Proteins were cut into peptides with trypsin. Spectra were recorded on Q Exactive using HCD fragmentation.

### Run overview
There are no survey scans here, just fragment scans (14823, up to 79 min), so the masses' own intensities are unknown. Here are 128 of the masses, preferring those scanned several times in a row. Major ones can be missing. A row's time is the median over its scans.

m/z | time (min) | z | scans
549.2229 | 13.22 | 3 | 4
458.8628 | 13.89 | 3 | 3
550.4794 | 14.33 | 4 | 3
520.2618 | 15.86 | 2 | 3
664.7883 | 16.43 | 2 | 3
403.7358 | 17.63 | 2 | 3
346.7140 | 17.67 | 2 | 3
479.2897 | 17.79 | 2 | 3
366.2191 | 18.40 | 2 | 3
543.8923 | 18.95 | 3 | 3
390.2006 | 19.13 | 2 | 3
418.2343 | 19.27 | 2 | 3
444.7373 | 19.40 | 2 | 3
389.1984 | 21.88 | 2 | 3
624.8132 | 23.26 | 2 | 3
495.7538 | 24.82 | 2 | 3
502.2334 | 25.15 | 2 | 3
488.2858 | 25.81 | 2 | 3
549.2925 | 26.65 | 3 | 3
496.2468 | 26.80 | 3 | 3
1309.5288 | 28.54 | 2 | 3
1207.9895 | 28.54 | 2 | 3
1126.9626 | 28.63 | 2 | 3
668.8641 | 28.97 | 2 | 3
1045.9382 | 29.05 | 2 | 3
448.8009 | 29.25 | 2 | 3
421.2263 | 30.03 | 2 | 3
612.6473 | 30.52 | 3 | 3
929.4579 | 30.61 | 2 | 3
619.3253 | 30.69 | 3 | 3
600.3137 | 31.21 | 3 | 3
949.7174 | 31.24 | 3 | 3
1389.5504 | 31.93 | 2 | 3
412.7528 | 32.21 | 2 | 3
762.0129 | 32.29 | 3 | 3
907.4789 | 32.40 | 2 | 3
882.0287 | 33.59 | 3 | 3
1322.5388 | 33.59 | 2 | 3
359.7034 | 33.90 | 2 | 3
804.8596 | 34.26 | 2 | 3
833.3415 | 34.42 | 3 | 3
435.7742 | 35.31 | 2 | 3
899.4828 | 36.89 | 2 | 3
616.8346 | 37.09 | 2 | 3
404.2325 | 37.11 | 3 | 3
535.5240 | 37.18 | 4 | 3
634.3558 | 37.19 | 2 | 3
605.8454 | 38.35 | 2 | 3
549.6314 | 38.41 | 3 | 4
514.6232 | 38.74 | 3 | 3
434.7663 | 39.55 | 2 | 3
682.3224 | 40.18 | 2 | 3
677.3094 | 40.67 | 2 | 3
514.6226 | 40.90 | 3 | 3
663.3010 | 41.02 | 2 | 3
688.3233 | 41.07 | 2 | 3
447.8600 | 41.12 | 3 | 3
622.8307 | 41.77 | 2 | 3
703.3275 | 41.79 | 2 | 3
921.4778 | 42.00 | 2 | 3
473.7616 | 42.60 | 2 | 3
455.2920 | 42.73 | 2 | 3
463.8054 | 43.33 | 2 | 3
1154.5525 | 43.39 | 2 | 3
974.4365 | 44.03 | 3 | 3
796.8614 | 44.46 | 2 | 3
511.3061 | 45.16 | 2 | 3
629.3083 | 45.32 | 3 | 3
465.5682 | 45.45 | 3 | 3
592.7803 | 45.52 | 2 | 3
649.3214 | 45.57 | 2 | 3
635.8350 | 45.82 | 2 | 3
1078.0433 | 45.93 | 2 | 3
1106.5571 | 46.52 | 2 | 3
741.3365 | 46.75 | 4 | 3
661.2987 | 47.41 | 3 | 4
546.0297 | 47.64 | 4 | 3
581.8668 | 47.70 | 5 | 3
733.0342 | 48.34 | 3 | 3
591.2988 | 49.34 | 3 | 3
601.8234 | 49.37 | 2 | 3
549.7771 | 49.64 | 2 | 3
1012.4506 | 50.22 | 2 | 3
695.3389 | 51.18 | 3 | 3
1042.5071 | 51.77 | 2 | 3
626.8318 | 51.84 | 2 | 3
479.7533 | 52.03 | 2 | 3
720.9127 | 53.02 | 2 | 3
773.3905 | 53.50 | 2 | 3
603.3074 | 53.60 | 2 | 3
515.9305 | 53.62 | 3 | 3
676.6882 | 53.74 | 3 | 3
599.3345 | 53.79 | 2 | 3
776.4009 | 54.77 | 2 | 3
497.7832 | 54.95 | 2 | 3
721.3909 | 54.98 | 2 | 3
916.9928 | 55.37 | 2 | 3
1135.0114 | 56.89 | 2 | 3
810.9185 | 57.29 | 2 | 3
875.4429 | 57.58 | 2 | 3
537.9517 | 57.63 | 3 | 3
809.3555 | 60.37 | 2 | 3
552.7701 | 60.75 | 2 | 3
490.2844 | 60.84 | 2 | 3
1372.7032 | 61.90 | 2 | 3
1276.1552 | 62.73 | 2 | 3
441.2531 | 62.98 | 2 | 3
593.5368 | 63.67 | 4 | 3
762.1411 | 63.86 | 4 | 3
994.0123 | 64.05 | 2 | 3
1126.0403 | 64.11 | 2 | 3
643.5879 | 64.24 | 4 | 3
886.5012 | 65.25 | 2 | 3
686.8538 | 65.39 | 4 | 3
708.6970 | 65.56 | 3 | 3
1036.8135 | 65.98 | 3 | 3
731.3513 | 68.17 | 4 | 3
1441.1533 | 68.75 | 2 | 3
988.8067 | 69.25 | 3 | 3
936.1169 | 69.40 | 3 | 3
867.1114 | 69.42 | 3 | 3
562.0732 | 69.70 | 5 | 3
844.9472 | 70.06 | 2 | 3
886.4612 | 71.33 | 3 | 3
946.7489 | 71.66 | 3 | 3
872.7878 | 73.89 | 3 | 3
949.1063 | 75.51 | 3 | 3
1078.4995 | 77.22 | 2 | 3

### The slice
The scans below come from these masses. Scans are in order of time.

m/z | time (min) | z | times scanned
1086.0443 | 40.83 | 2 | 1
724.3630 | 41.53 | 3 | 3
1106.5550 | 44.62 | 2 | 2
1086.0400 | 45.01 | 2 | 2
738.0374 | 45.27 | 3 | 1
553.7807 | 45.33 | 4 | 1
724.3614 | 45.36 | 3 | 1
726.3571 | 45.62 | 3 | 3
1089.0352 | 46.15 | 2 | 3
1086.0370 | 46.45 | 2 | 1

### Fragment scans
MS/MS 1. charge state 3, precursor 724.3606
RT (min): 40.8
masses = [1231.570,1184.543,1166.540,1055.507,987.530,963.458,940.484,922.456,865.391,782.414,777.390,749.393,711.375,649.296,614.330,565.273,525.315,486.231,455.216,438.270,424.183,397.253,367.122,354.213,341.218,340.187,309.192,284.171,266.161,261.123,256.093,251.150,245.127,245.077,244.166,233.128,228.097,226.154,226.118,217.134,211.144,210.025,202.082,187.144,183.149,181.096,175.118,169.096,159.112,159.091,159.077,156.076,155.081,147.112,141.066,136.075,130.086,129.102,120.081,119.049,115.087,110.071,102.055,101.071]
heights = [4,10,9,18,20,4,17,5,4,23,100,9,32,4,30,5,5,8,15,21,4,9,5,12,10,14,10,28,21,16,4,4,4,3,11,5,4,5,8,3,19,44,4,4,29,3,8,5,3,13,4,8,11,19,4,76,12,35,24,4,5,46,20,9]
Candidate peptides:
* KGPAP(+15.99)FYPLEDGTAGEQLHK | medium, 70%
* something unlisted | very low, 30%
Assignments:
mz,ion
147.112,y1
284.171,y2
397.253,y3
525.315,y4
711.375,y6
782.414,y7
940.484,y9
1055.507,y10
1184.543,y11
354.213,b4
614.330,b6
777.390,b7
987.530,b9
129.102,y1-18
130.086,y1-17
266.161,y2-18
1166.540,y11-18
169.096,b2-17
749.393,a7
141.066,int GT-18
155.081,int GP
159.077,int GT
183.149,int PL-28
211.144,int PL
226.118,int GPA
233.128,int P(+15.99)F-28
245.077,int ED
251.150,int LH
261.123,int P(+15.99)F
340.187,int PLE
424.183,int P(+15.99)FY
455.216,int PLED
101.071,imm Q
102.055,imm E
110.071,imm H
120.081,imm F
136.075,imm Y

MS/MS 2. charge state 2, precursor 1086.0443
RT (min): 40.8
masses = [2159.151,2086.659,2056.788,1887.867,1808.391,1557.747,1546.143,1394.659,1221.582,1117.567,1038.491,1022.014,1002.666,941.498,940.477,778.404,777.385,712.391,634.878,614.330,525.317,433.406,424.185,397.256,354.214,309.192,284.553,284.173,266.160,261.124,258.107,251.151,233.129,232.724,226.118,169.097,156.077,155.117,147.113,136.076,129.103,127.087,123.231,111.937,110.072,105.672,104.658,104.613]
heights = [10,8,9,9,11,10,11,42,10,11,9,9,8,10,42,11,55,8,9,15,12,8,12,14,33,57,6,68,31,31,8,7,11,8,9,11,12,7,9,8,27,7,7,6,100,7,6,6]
Candidate peptides:
* KGPAP(+15.99)FYPLEDGTAGEQLHK | low, 40%
* something unlisted | low, 60%
Assignments:
mz,ion
147.113,y1
284.173,y2
397.256,y3
525.317,y4
940.477,y9
1557.747,y14
1022.014,y19^2+
354.214,b4
614.330,b6
777.385,b7
129.103,y1-18
266.160,y2-18
1038.491,y10-17
169.097,b2-17
226.118,int GPA
233.129,int P(+15.99)F-28
251.151,int LH
258.107,int EQ
261.124,int P(+15.99)F
424.185,int P(+15.99)FY
110.072,imm H
136.076,imm Y

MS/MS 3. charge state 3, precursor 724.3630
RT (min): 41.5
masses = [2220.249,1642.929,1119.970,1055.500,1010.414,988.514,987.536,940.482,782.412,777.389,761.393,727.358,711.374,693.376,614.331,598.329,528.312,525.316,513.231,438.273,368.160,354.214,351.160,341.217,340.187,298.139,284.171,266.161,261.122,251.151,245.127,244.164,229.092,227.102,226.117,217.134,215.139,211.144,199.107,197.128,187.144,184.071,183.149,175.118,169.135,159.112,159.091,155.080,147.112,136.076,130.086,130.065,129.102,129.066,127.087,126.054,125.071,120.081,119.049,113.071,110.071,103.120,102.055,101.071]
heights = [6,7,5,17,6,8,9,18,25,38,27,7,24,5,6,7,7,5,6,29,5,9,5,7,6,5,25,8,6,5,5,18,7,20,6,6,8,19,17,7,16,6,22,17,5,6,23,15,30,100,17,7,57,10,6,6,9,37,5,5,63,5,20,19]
Candidate peptides:
* KGPAP(+15.99)FYPLEDGTAGEQLHK | low, 50%
* KGPAPFYP(+15.99)LEDGTAGEQLHK | very low, 20%
* something unlisted | very low, 30%
Same sequence; the site is what is uncertain.
Assignments for the first candidate:
mz,ion
147.112,y1
284.171,y2
525.316,y4
711.374,y6
782.412,y7
940.482,y9
1055.500,y10
354.214,b4
614.331,b6
777.389,b7
987.536,b9
129.102,y1-18
130.086,y1-17
266.161,y2-18
693.376,y6-18
127.087,int GP-28
129.066,int AG
155.080,int GP
183.149,int PL-28
211.144,int PL
226.117,int GPA
251.151,int LH
261.122,int P(+15.99)F
340.187,int PLE
101.071,imm Q
102.055,imm E
110.071,imm H
120.081,imm F
136.076,imm Y

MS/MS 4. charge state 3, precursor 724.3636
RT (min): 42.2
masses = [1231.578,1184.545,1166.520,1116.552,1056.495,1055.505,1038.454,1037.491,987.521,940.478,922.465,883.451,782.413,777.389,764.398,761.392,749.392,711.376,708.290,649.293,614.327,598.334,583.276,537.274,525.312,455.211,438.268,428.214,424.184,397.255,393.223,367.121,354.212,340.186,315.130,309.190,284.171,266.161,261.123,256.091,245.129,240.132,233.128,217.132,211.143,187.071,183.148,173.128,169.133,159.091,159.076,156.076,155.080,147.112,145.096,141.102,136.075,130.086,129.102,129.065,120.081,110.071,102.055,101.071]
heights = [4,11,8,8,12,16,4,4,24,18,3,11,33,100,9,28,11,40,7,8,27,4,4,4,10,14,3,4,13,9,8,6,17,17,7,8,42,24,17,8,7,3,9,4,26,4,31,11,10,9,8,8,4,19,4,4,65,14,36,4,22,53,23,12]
Candidate peptides:
* KGPAP(+15.99)FYPLEDGTAGEQLHK | low, 60%
* KGPAPFYP(+15.99)LEDGTAGEQLHK | very low, 10%
* something unlisted | very low, 30%
Same sequence; the site is what is uncertain.
Assignments for the first candidate:
mz,ion
147.112,y1
284.171,y2
397.255,y3
525.312,y4
711.376,y6
782.413,y7
883.451,y8
940.478,y9
1055.505,y10
1184.545,y11
354.212,b4
614.327,b6
777.389,b7
987.521,b9
1116.552,b10
1231.578,b11
129.102,y1-18
130.086,y1-17
266.161,y2-18
764.398,y7-18
922.465,y9-18
1037.491,y10-18
1166.520,y11-18
749.392,a7
129.065,int AG
155.080,int GP
159.076,int GT
183.148,int PL-28
187.071,int GE
211.143,int PL
233.128,int P(+15.99)F-28
261.123,int P(+15.99)F
315.130,int GEQ
340.186,int PLE
424.184,int P(+15.99)FY
428.214,int GEQL
455.211,int PLED
101.071,imm Q
102.055,imm E
110.071,imm H
120.081,imm F
136.075,imm Y

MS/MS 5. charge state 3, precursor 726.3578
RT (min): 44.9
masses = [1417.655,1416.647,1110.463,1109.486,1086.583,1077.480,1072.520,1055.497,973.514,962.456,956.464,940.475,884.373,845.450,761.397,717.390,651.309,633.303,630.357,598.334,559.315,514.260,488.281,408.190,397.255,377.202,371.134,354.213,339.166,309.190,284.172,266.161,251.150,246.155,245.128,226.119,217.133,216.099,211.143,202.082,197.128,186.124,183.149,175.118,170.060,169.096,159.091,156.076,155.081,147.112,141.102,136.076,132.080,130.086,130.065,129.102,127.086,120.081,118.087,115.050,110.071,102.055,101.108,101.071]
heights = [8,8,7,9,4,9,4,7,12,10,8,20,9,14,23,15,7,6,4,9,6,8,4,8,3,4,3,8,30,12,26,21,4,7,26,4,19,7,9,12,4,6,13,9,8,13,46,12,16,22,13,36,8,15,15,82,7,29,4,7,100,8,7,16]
Candidate peptides:
* KGPAPFYPLEDGTAGEQLHK and a sodium ion in place of a proton (+21.982 Da), position not fixed by the fragments | low, 40%
* something unlisted | low, 60%
Assignments:
mz,ion
147.112,y1
284.172,y2
397.255,y3
940.475,y9
186.124,b2
354.213,b4
598.334,b6
761.397,b7
129.102,y1-18
130.086,y1-17
266.161,y2-18
651.309,y12-18^2+
169.096,b2-17
217.133,b5-18^2+
101.108,a1
226.119,int GPA
408.190,int PFY
101.071,imm Q
102.055,imm E
110.071,imm H
120.081,imm F
136.076,imm Y

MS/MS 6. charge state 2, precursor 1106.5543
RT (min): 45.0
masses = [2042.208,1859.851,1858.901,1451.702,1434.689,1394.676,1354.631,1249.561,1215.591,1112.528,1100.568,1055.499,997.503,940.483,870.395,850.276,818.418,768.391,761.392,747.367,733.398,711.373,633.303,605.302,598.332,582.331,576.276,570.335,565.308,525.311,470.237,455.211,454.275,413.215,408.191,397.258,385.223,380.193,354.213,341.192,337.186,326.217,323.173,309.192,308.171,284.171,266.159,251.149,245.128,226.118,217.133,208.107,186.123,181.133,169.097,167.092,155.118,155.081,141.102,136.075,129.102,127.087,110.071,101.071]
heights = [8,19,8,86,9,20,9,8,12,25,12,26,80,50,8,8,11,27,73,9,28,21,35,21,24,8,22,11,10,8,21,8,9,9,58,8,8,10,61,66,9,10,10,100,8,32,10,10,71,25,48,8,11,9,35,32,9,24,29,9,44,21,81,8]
Candidate peptides:
* KGPAPFYPLEDGTAGEQLH(+57.02)K | low, 60%
* KGPAPFYPLEDGTAGE(+57.02)QLHK | very low, 5%
* something unlisted | very low, 35%
Same sequence; the site is what is uncertain.
Assignments for the first candidate:
mz,ion
341.192,y2
454.275,y3
582.331,y4
711.373,y5
768.391,y6
940.483,y8
997.503,y9
1112.528,y10
1354.631,y12
1451.702,y13
1858.901,y16
186.123,b2
354.213,b4
598.332,b6
761.392,b7
1100.568,b10
1215.591,b11
129.102,y1-18
565.308,y4-17
1434.689,y13-17
169.097,b2-17
337.186,b4-17
326.217,a4
570.335,a6
733.398,a7
127.087,int GP-28
155.081,int GP
217.133,int PF-28
226.118,int GPA
245.128,int PF
308.171,int LH(+57.02)
408.191,int PFY
413.215,int PAPF
455.211,int PLED
576.276,int PAPFY
747.367,int PFYPLE
101.071,imm Q
110.071,imm H
136.075,imm Y

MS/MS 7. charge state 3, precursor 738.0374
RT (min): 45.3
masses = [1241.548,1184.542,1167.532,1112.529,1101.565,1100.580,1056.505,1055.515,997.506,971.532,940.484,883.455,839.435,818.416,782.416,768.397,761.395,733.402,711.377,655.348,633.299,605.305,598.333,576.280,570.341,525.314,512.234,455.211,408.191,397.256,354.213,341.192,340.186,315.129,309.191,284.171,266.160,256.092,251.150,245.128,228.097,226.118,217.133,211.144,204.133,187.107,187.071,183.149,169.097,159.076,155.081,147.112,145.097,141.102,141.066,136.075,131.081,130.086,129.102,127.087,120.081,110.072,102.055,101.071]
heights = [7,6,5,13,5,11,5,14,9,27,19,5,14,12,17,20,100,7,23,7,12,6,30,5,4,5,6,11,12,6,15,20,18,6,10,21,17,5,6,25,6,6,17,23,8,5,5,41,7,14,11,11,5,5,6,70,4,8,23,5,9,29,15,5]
Candidate peptides:
* KGPAPFYPLEDGTAGE(+57.02)QLHK | low, 45%
* KGPAPFYPLED(+57.02)GTAGEQLHK | very low, 25%
* something unlisted | very low, 30%
Same sequence; the site is what is uncertain.
Assignments for the first candidate:
mz,ion
147.112,y1
284.171,y2
397.256,y3
525.314,y4
711.377,y5
768.397,y6
839.435,y7
940.484,y8
997.506,y9
1112.529,y10
354.213,b4
598.333,b6
761.395,b7
971.532,b9
1100.580,b10
129.102,y1-18
130.086,y1-17
266.160,y2-18
169.097,b2-17
217.133,b5-18^2+
570.341,a6
733.402,a7
127.087,int GP-28
131.081,int GT-28
141.066,int GT-18
155.081,int GP
159.076,int GT
183.149,int PL-28
211.144,int PL
226.118,int GPA
245.128,int PF
251.150,int LH
315.129,int E(+57.02)Q
340.186,int PLE
408.191,int PFY
455.211,int PLED
512.234,int PLEDG
576.280,int PAPFY
101.071,imm Q
102.055,imm E
110.072,imm H
120.081,imm F
136.075,imm Y

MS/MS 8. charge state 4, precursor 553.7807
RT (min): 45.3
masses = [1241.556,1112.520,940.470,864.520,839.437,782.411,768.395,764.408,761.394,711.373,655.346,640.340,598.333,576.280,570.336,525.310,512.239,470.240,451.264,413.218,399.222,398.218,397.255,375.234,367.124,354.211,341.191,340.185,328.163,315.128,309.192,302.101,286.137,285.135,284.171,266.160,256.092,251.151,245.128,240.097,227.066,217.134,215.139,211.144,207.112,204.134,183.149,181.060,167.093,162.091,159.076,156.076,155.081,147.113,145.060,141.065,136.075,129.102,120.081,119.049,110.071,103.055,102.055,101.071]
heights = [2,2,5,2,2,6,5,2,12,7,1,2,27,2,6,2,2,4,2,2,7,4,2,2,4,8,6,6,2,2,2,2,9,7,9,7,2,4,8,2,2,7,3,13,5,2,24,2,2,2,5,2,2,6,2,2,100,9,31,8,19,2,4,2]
Candidate peptides:
* KGPAPFYPLED(+57.02)GTAGEQLHK | low, 45%
* KGPAPFYPLEDGTAGE(+57.02)QLHK | very low, 25%
* something unlisted | very low, 30%
Same sequence; the site is what is uncertain.
Assignments for the first candidate:
mz,ion
147.113,y1
284.171,y2
397.255,y3
525.310,y4
711.373,y6
782.411,y7
940.470,y9
1112.520,y10
1241.556,y11
354.211,b4
451.264,b5
598.333,b6
761.394,b7
129.102,y1-18
266.160,y2-18
764.408,y7-18
217.134,b5-18^2+
570.336,a6
141.065,int GT-18
155.081,int GP
159.076,int GT
183.149,int PL-28
211.144,int PL
245.128,int PF
251.151,int LH
315.128,int GEQ
340.185,int PLE
413.218,int PAPF
576.280,int PAPFY
101.071,imm Q
102.055,imm E
110.071,imm H
120.081,imm F
136.075,imm Y

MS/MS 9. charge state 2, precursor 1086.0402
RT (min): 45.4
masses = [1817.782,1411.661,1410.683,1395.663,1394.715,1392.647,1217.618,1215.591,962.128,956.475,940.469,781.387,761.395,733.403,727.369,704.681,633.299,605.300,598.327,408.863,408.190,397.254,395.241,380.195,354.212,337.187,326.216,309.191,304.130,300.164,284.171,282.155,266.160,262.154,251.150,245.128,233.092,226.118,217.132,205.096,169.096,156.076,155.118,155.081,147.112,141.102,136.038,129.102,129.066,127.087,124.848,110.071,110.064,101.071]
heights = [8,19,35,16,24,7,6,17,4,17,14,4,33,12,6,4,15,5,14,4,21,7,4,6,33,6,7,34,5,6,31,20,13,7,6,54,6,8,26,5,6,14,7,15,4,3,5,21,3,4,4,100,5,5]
Candidate peptides: none found

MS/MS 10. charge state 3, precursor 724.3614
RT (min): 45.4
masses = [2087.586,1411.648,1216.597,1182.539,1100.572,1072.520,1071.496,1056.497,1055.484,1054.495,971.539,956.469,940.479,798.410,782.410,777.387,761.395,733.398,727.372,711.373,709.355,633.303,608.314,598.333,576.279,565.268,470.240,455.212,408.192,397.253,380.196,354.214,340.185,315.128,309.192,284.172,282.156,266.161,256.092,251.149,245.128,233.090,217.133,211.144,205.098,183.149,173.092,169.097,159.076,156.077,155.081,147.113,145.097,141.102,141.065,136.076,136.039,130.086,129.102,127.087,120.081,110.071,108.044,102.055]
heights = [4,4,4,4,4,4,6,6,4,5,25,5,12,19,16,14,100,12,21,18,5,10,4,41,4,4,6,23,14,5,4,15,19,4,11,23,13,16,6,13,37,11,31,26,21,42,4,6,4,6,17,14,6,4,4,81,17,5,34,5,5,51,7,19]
Candidate peptides: none found

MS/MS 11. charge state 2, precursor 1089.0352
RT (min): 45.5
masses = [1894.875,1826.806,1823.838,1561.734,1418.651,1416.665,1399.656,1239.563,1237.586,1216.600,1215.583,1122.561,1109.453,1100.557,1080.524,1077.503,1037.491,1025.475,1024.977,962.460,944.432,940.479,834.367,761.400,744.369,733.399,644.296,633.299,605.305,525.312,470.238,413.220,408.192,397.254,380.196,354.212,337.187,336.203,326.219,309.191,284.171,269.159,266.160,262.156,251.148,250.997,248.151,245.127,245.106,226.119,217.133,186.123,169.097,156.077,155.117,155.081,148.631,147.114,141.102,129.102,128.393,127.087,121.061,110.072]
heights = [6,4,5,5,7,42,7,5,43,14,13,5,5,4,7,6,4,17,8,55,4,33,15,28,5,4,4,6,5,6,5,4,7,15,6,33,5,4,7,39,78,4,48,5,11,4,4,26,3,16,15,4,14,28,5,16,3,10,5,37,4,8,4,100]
Candidate peptides:
* KGPAPFYPLEDGTAGEQLHK + a sodium ion in place of a proton (+21.982 Da) (site open) | fairly high, 90%
Assignments:
mz,ion
147.114,y1
284.171,y2
397.254,y3
525.312,y4
940.479,y9
1077.503,y10
1416.665,y13
1823.838,y16
1894.875,y17
1024.977,y19^2+
186.123,b2
354.212,b4
761.400,b7
1100.557,b10
1237.586,b11
129.102,y1-18
266.160,y2-18
1399.656,y13-17
1561.734,y14-18
169.097,b2-17
336.203,b4-18
337.187,b4-17
744.369,b7-17
326.219,a4
733.399,a7
1080.524,precursor-17^2+
127.087,int GP-28
155.081,int GP
217.133,int PF-28
226.119,int GPA
245.127,int PF
251.148,int LH
408.192,int PFY
413.220,int PAPF
110.072,imm H
1025.475,y19^2+ iso1

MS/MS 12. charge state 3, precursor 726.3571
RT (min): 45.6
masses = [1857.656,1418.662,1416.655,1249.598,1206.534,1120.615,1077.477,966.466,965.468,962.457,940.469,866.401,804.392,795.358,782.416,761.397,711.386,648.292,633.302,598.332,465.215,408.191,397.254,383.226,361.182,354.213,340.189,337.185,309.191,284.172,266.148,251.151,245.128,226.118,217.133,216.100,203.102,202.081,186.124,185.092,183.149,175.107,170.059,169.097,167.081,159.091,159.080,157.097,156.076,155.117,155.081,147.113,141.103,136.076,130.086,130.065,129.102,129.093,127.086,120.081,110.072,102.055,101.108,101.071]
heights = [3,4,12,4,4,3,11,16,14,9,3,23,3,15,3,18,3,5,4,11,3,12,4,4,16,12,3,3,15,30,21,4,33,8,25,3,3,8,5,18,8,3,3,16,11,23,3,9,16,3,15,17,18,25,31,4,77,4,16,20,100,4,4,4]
The same neutral mass as scan 11, at another charge and at about the same time. The peaks in common include scan 11's b2, b4, b7, y1, y2, y3, y9 and y13.
Candidate peptides:
* KGPAPFYPLEDGTAGEQLHK, carrying a sodium ion in place of a proton (+21.982 Da) at an undetermined site | fairly high, 90%
Assignments:
mz,ion
147.113,y1
284.172,y2
397.254,y3
711.386,y6
782.416,y7
940.469,y9
1077.477,y10
1206.534,y11
1416.655,y13
186.124,b2
354.213,b4
598.332,b6
761.397,b7
129.102,y1-18
130.086,y1-17
169.097,b2-17
266.148,b3-17
337.185,b4-17
217.133,b5-18^2+
101.108,a1
127.086,int GP-28
155.081,int GP
226.118,int GPA
245.128,int PF
251.151,int LH
340.189,int PLE
408.191,int PFY
101.071,imm Q
102.055,imm E
110.072,imm H
120.081,imm F
136.076,imm Y

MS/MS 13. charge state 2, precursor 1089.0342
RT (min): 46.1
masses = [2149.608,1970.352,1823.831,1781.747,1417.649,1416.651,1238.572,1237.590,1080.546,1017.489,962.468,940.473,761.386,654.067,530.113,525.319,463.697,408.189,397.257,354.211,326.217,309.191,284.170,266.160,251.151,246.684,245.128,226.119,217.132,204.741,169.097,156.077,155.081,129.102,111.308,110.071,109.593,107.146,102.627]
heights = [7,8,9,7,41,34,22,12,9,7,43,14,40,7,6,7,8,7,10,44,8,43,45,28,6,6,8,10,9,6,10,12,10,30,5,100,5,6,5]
Candidate peptides:
* KGPAPFYPLEDGTAGEQLHK with a sodium ion in place of a proton (+21.982 Da); the site is not settled | low, 40%
* something unlisted | low, 60%
Assignments:
mz,ion
284.170,y2
397.257,y3
525.319,y4
940.473,y9
1416.651,y13
1823.831,y16
354.211,b4
761.386,b7
1237.590,b11
129.102,y1-18
266.160,y2-18
169.097,b2-17
326.217,a4
155.081,int GP
217.132,int PF-28
226.119,int GPA
245.128,int PF
251.151,int LH
408.189,int PFY
110.071,imm H
1417.649,y13 iso1

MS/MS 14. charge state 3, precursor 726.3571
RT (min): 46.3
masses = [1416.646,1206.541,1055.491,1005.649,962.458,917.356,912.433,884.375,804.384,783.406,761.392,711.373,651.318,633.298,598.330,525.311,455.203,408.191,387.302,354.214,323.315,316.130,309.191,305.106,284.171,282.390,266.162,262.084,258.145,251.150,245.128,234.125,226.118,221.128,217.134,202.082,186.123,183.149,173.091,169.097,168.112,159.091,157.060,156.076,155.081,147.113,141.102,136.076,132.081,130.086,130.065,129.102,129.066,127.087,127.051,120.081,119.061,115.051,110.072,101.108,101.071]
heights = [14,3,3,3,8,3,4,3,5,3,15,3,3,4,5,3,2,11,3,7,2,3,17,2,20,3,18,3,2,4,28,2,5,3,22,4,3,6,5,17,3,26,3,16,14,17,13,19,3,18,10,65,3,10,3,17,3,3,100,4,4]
Same precursor as scan 12. A modification may sit on another residue here, which would move the fragments between the two sites. Shared peaks include that scan's b2, b4, b6, b7, y1, y2, y11 and y13.
Candidate peptides:
* KGPAPFYPLEDGTAGEQLHK with a sodium ion in place of a proton (+21.982 Da); the site is not settled | fairly high, 90%
Assignments:
mz,ion
147.113,y1
284.171,y2
525.311,y4
804.384,y7
962.458,y9
1206.541,y11
1416.646,y13
912.433,y16^2+
186.123,b2
354.214,b4
598.330,b6
761.392,b7
129.102,y1-18
130.086,y1-17
266.162,y2-18
651.318,y12-18^2+
168.112,b2-18
169.097,b2-17
217.134,b5-18^2+
101.108,a1
127.087,int GP-28
129.066,int AG
155.081,int GP
173.091,int TA
226.118,int GPA
245.128,int PF
251.150,int LH
408.191,int PFY
101.071,imm Q
110.072,imm H
120.081,imm F
136.076,imm Y

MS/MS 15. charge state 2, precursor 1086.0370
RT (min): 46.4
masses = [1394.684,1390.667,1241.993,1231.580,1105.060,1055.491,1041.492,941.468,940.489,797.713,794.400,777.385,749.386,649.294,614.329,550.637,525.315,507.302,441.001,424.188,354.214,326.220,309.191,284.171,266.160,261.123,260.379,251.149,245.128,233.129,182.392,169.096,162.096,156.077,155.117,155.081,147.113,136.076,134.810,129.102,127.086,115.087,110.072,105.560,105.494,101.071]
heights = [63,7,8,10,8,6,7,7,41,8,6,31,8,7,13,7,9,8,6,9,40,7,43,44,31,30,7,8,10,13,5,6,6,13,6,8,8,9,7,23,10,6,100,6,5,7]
Candidate peptides:
* KGPAP(+15.99)FYPLEDGTAGEQLHK | very low, 35%
* something unlisted | medium, 65%
Assignments:
mz,ion
147.113,y1
284.171,y2
525.315,y4
940.489,y9
1055.491,y10
1394.684,y13
354.214,b4
614.329,b6
777.385,b7
1231.580,b11
129.102,y1-18
266.160,y2-18
507.302,y4-18
169.096,b2-17
326.220,a4
127.086,int GP-28
155.081,int GP
233.129,int P(+15.99)F-28
251.149,int LH
261.123,int P(+15.99)F
424.188,int P(+15.99)FY
101.071,imm Q
110.072,imm H
136.076,imm Y

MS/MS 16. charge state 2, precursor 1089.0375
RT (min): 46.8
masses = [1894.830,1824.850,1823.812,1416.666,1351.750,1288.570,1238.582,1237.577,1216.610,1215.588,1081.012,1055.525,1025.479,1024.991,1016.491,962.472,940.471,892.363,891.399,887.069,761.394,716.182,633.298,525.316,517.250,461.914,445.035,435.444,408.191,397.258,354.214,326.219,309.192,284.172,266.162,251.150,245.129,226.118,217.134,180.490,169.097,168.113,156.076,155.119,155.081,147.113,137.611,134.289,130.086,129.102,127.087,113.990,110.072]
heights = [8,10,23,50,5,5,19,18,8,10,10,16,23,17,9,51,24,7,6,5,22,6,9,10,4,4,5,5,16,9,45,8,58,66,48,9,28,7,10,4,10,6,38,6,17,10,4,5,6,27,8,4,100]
Candidate peptides:
* KGPAPFYPLEDGTAGEQLHK plus a sodium ion in place of a proton (+21.982 Da), site not determined | low, 40%
* something unlisted | low, 60%
Assignments:
mz,ion
147.113,y1
284.172,y2
397.258,y3
525.316,y4
940.471,y9
1055.525,y10
1416.666,y13
1024.991,y19^2+
354.214,b4
761.394,b7
1237.577,b11
129.102,y1-18
130.086,y1-17
266.162,y2-18
1016.491,y19-17^2+
168.113,b2-18
169.097,b2-17
326.219,a4
127.087,int GP-28
155.081,int GP
217.134,int PF-28
226.118,int GPA
245.129,int PF
251.150,int LH
408.191,int PFY
110.072,imm H
1238.582,b11 iso1

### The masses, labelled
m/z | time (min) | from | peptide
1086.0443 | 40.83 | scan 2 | KGPAP(+15.99)FYPLEDGTAGEQLHK (only a guess)
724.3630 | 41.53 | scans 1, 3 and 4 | KGPAP(+15.99)FYPLEDGTAGEQLHK (uncertain)
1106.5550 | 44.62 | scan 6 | KGPAPFYPLEDGTAGEQLH(+57.02)K (uncertain)
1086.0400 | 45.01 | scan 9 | not assigned
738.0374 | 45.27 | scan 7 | KGPAPFYPLEDGTAGE(+57.02)QLHK (only a guess)
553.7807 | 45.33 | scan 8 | KGPAPFYPLED(+57.02)GTAGEQLHK (only a guess)
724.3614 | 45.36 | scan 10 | not assigned
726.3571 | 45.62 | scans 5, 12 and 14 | KGPAPFYPLEDGTAGEQLHK and a sodium ion in place of a proton (+21.982 Da), position not fixed by the fragments
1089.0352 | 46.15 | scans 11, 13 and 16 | KGPAPFYPLEDGTAGEQLHK + a sodium ion in place of a proton (+21.982 Da) (site open)
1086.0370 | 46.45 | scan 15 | KGPAP(+15.99)FYPLEDGTAGEQLHK (only a guess)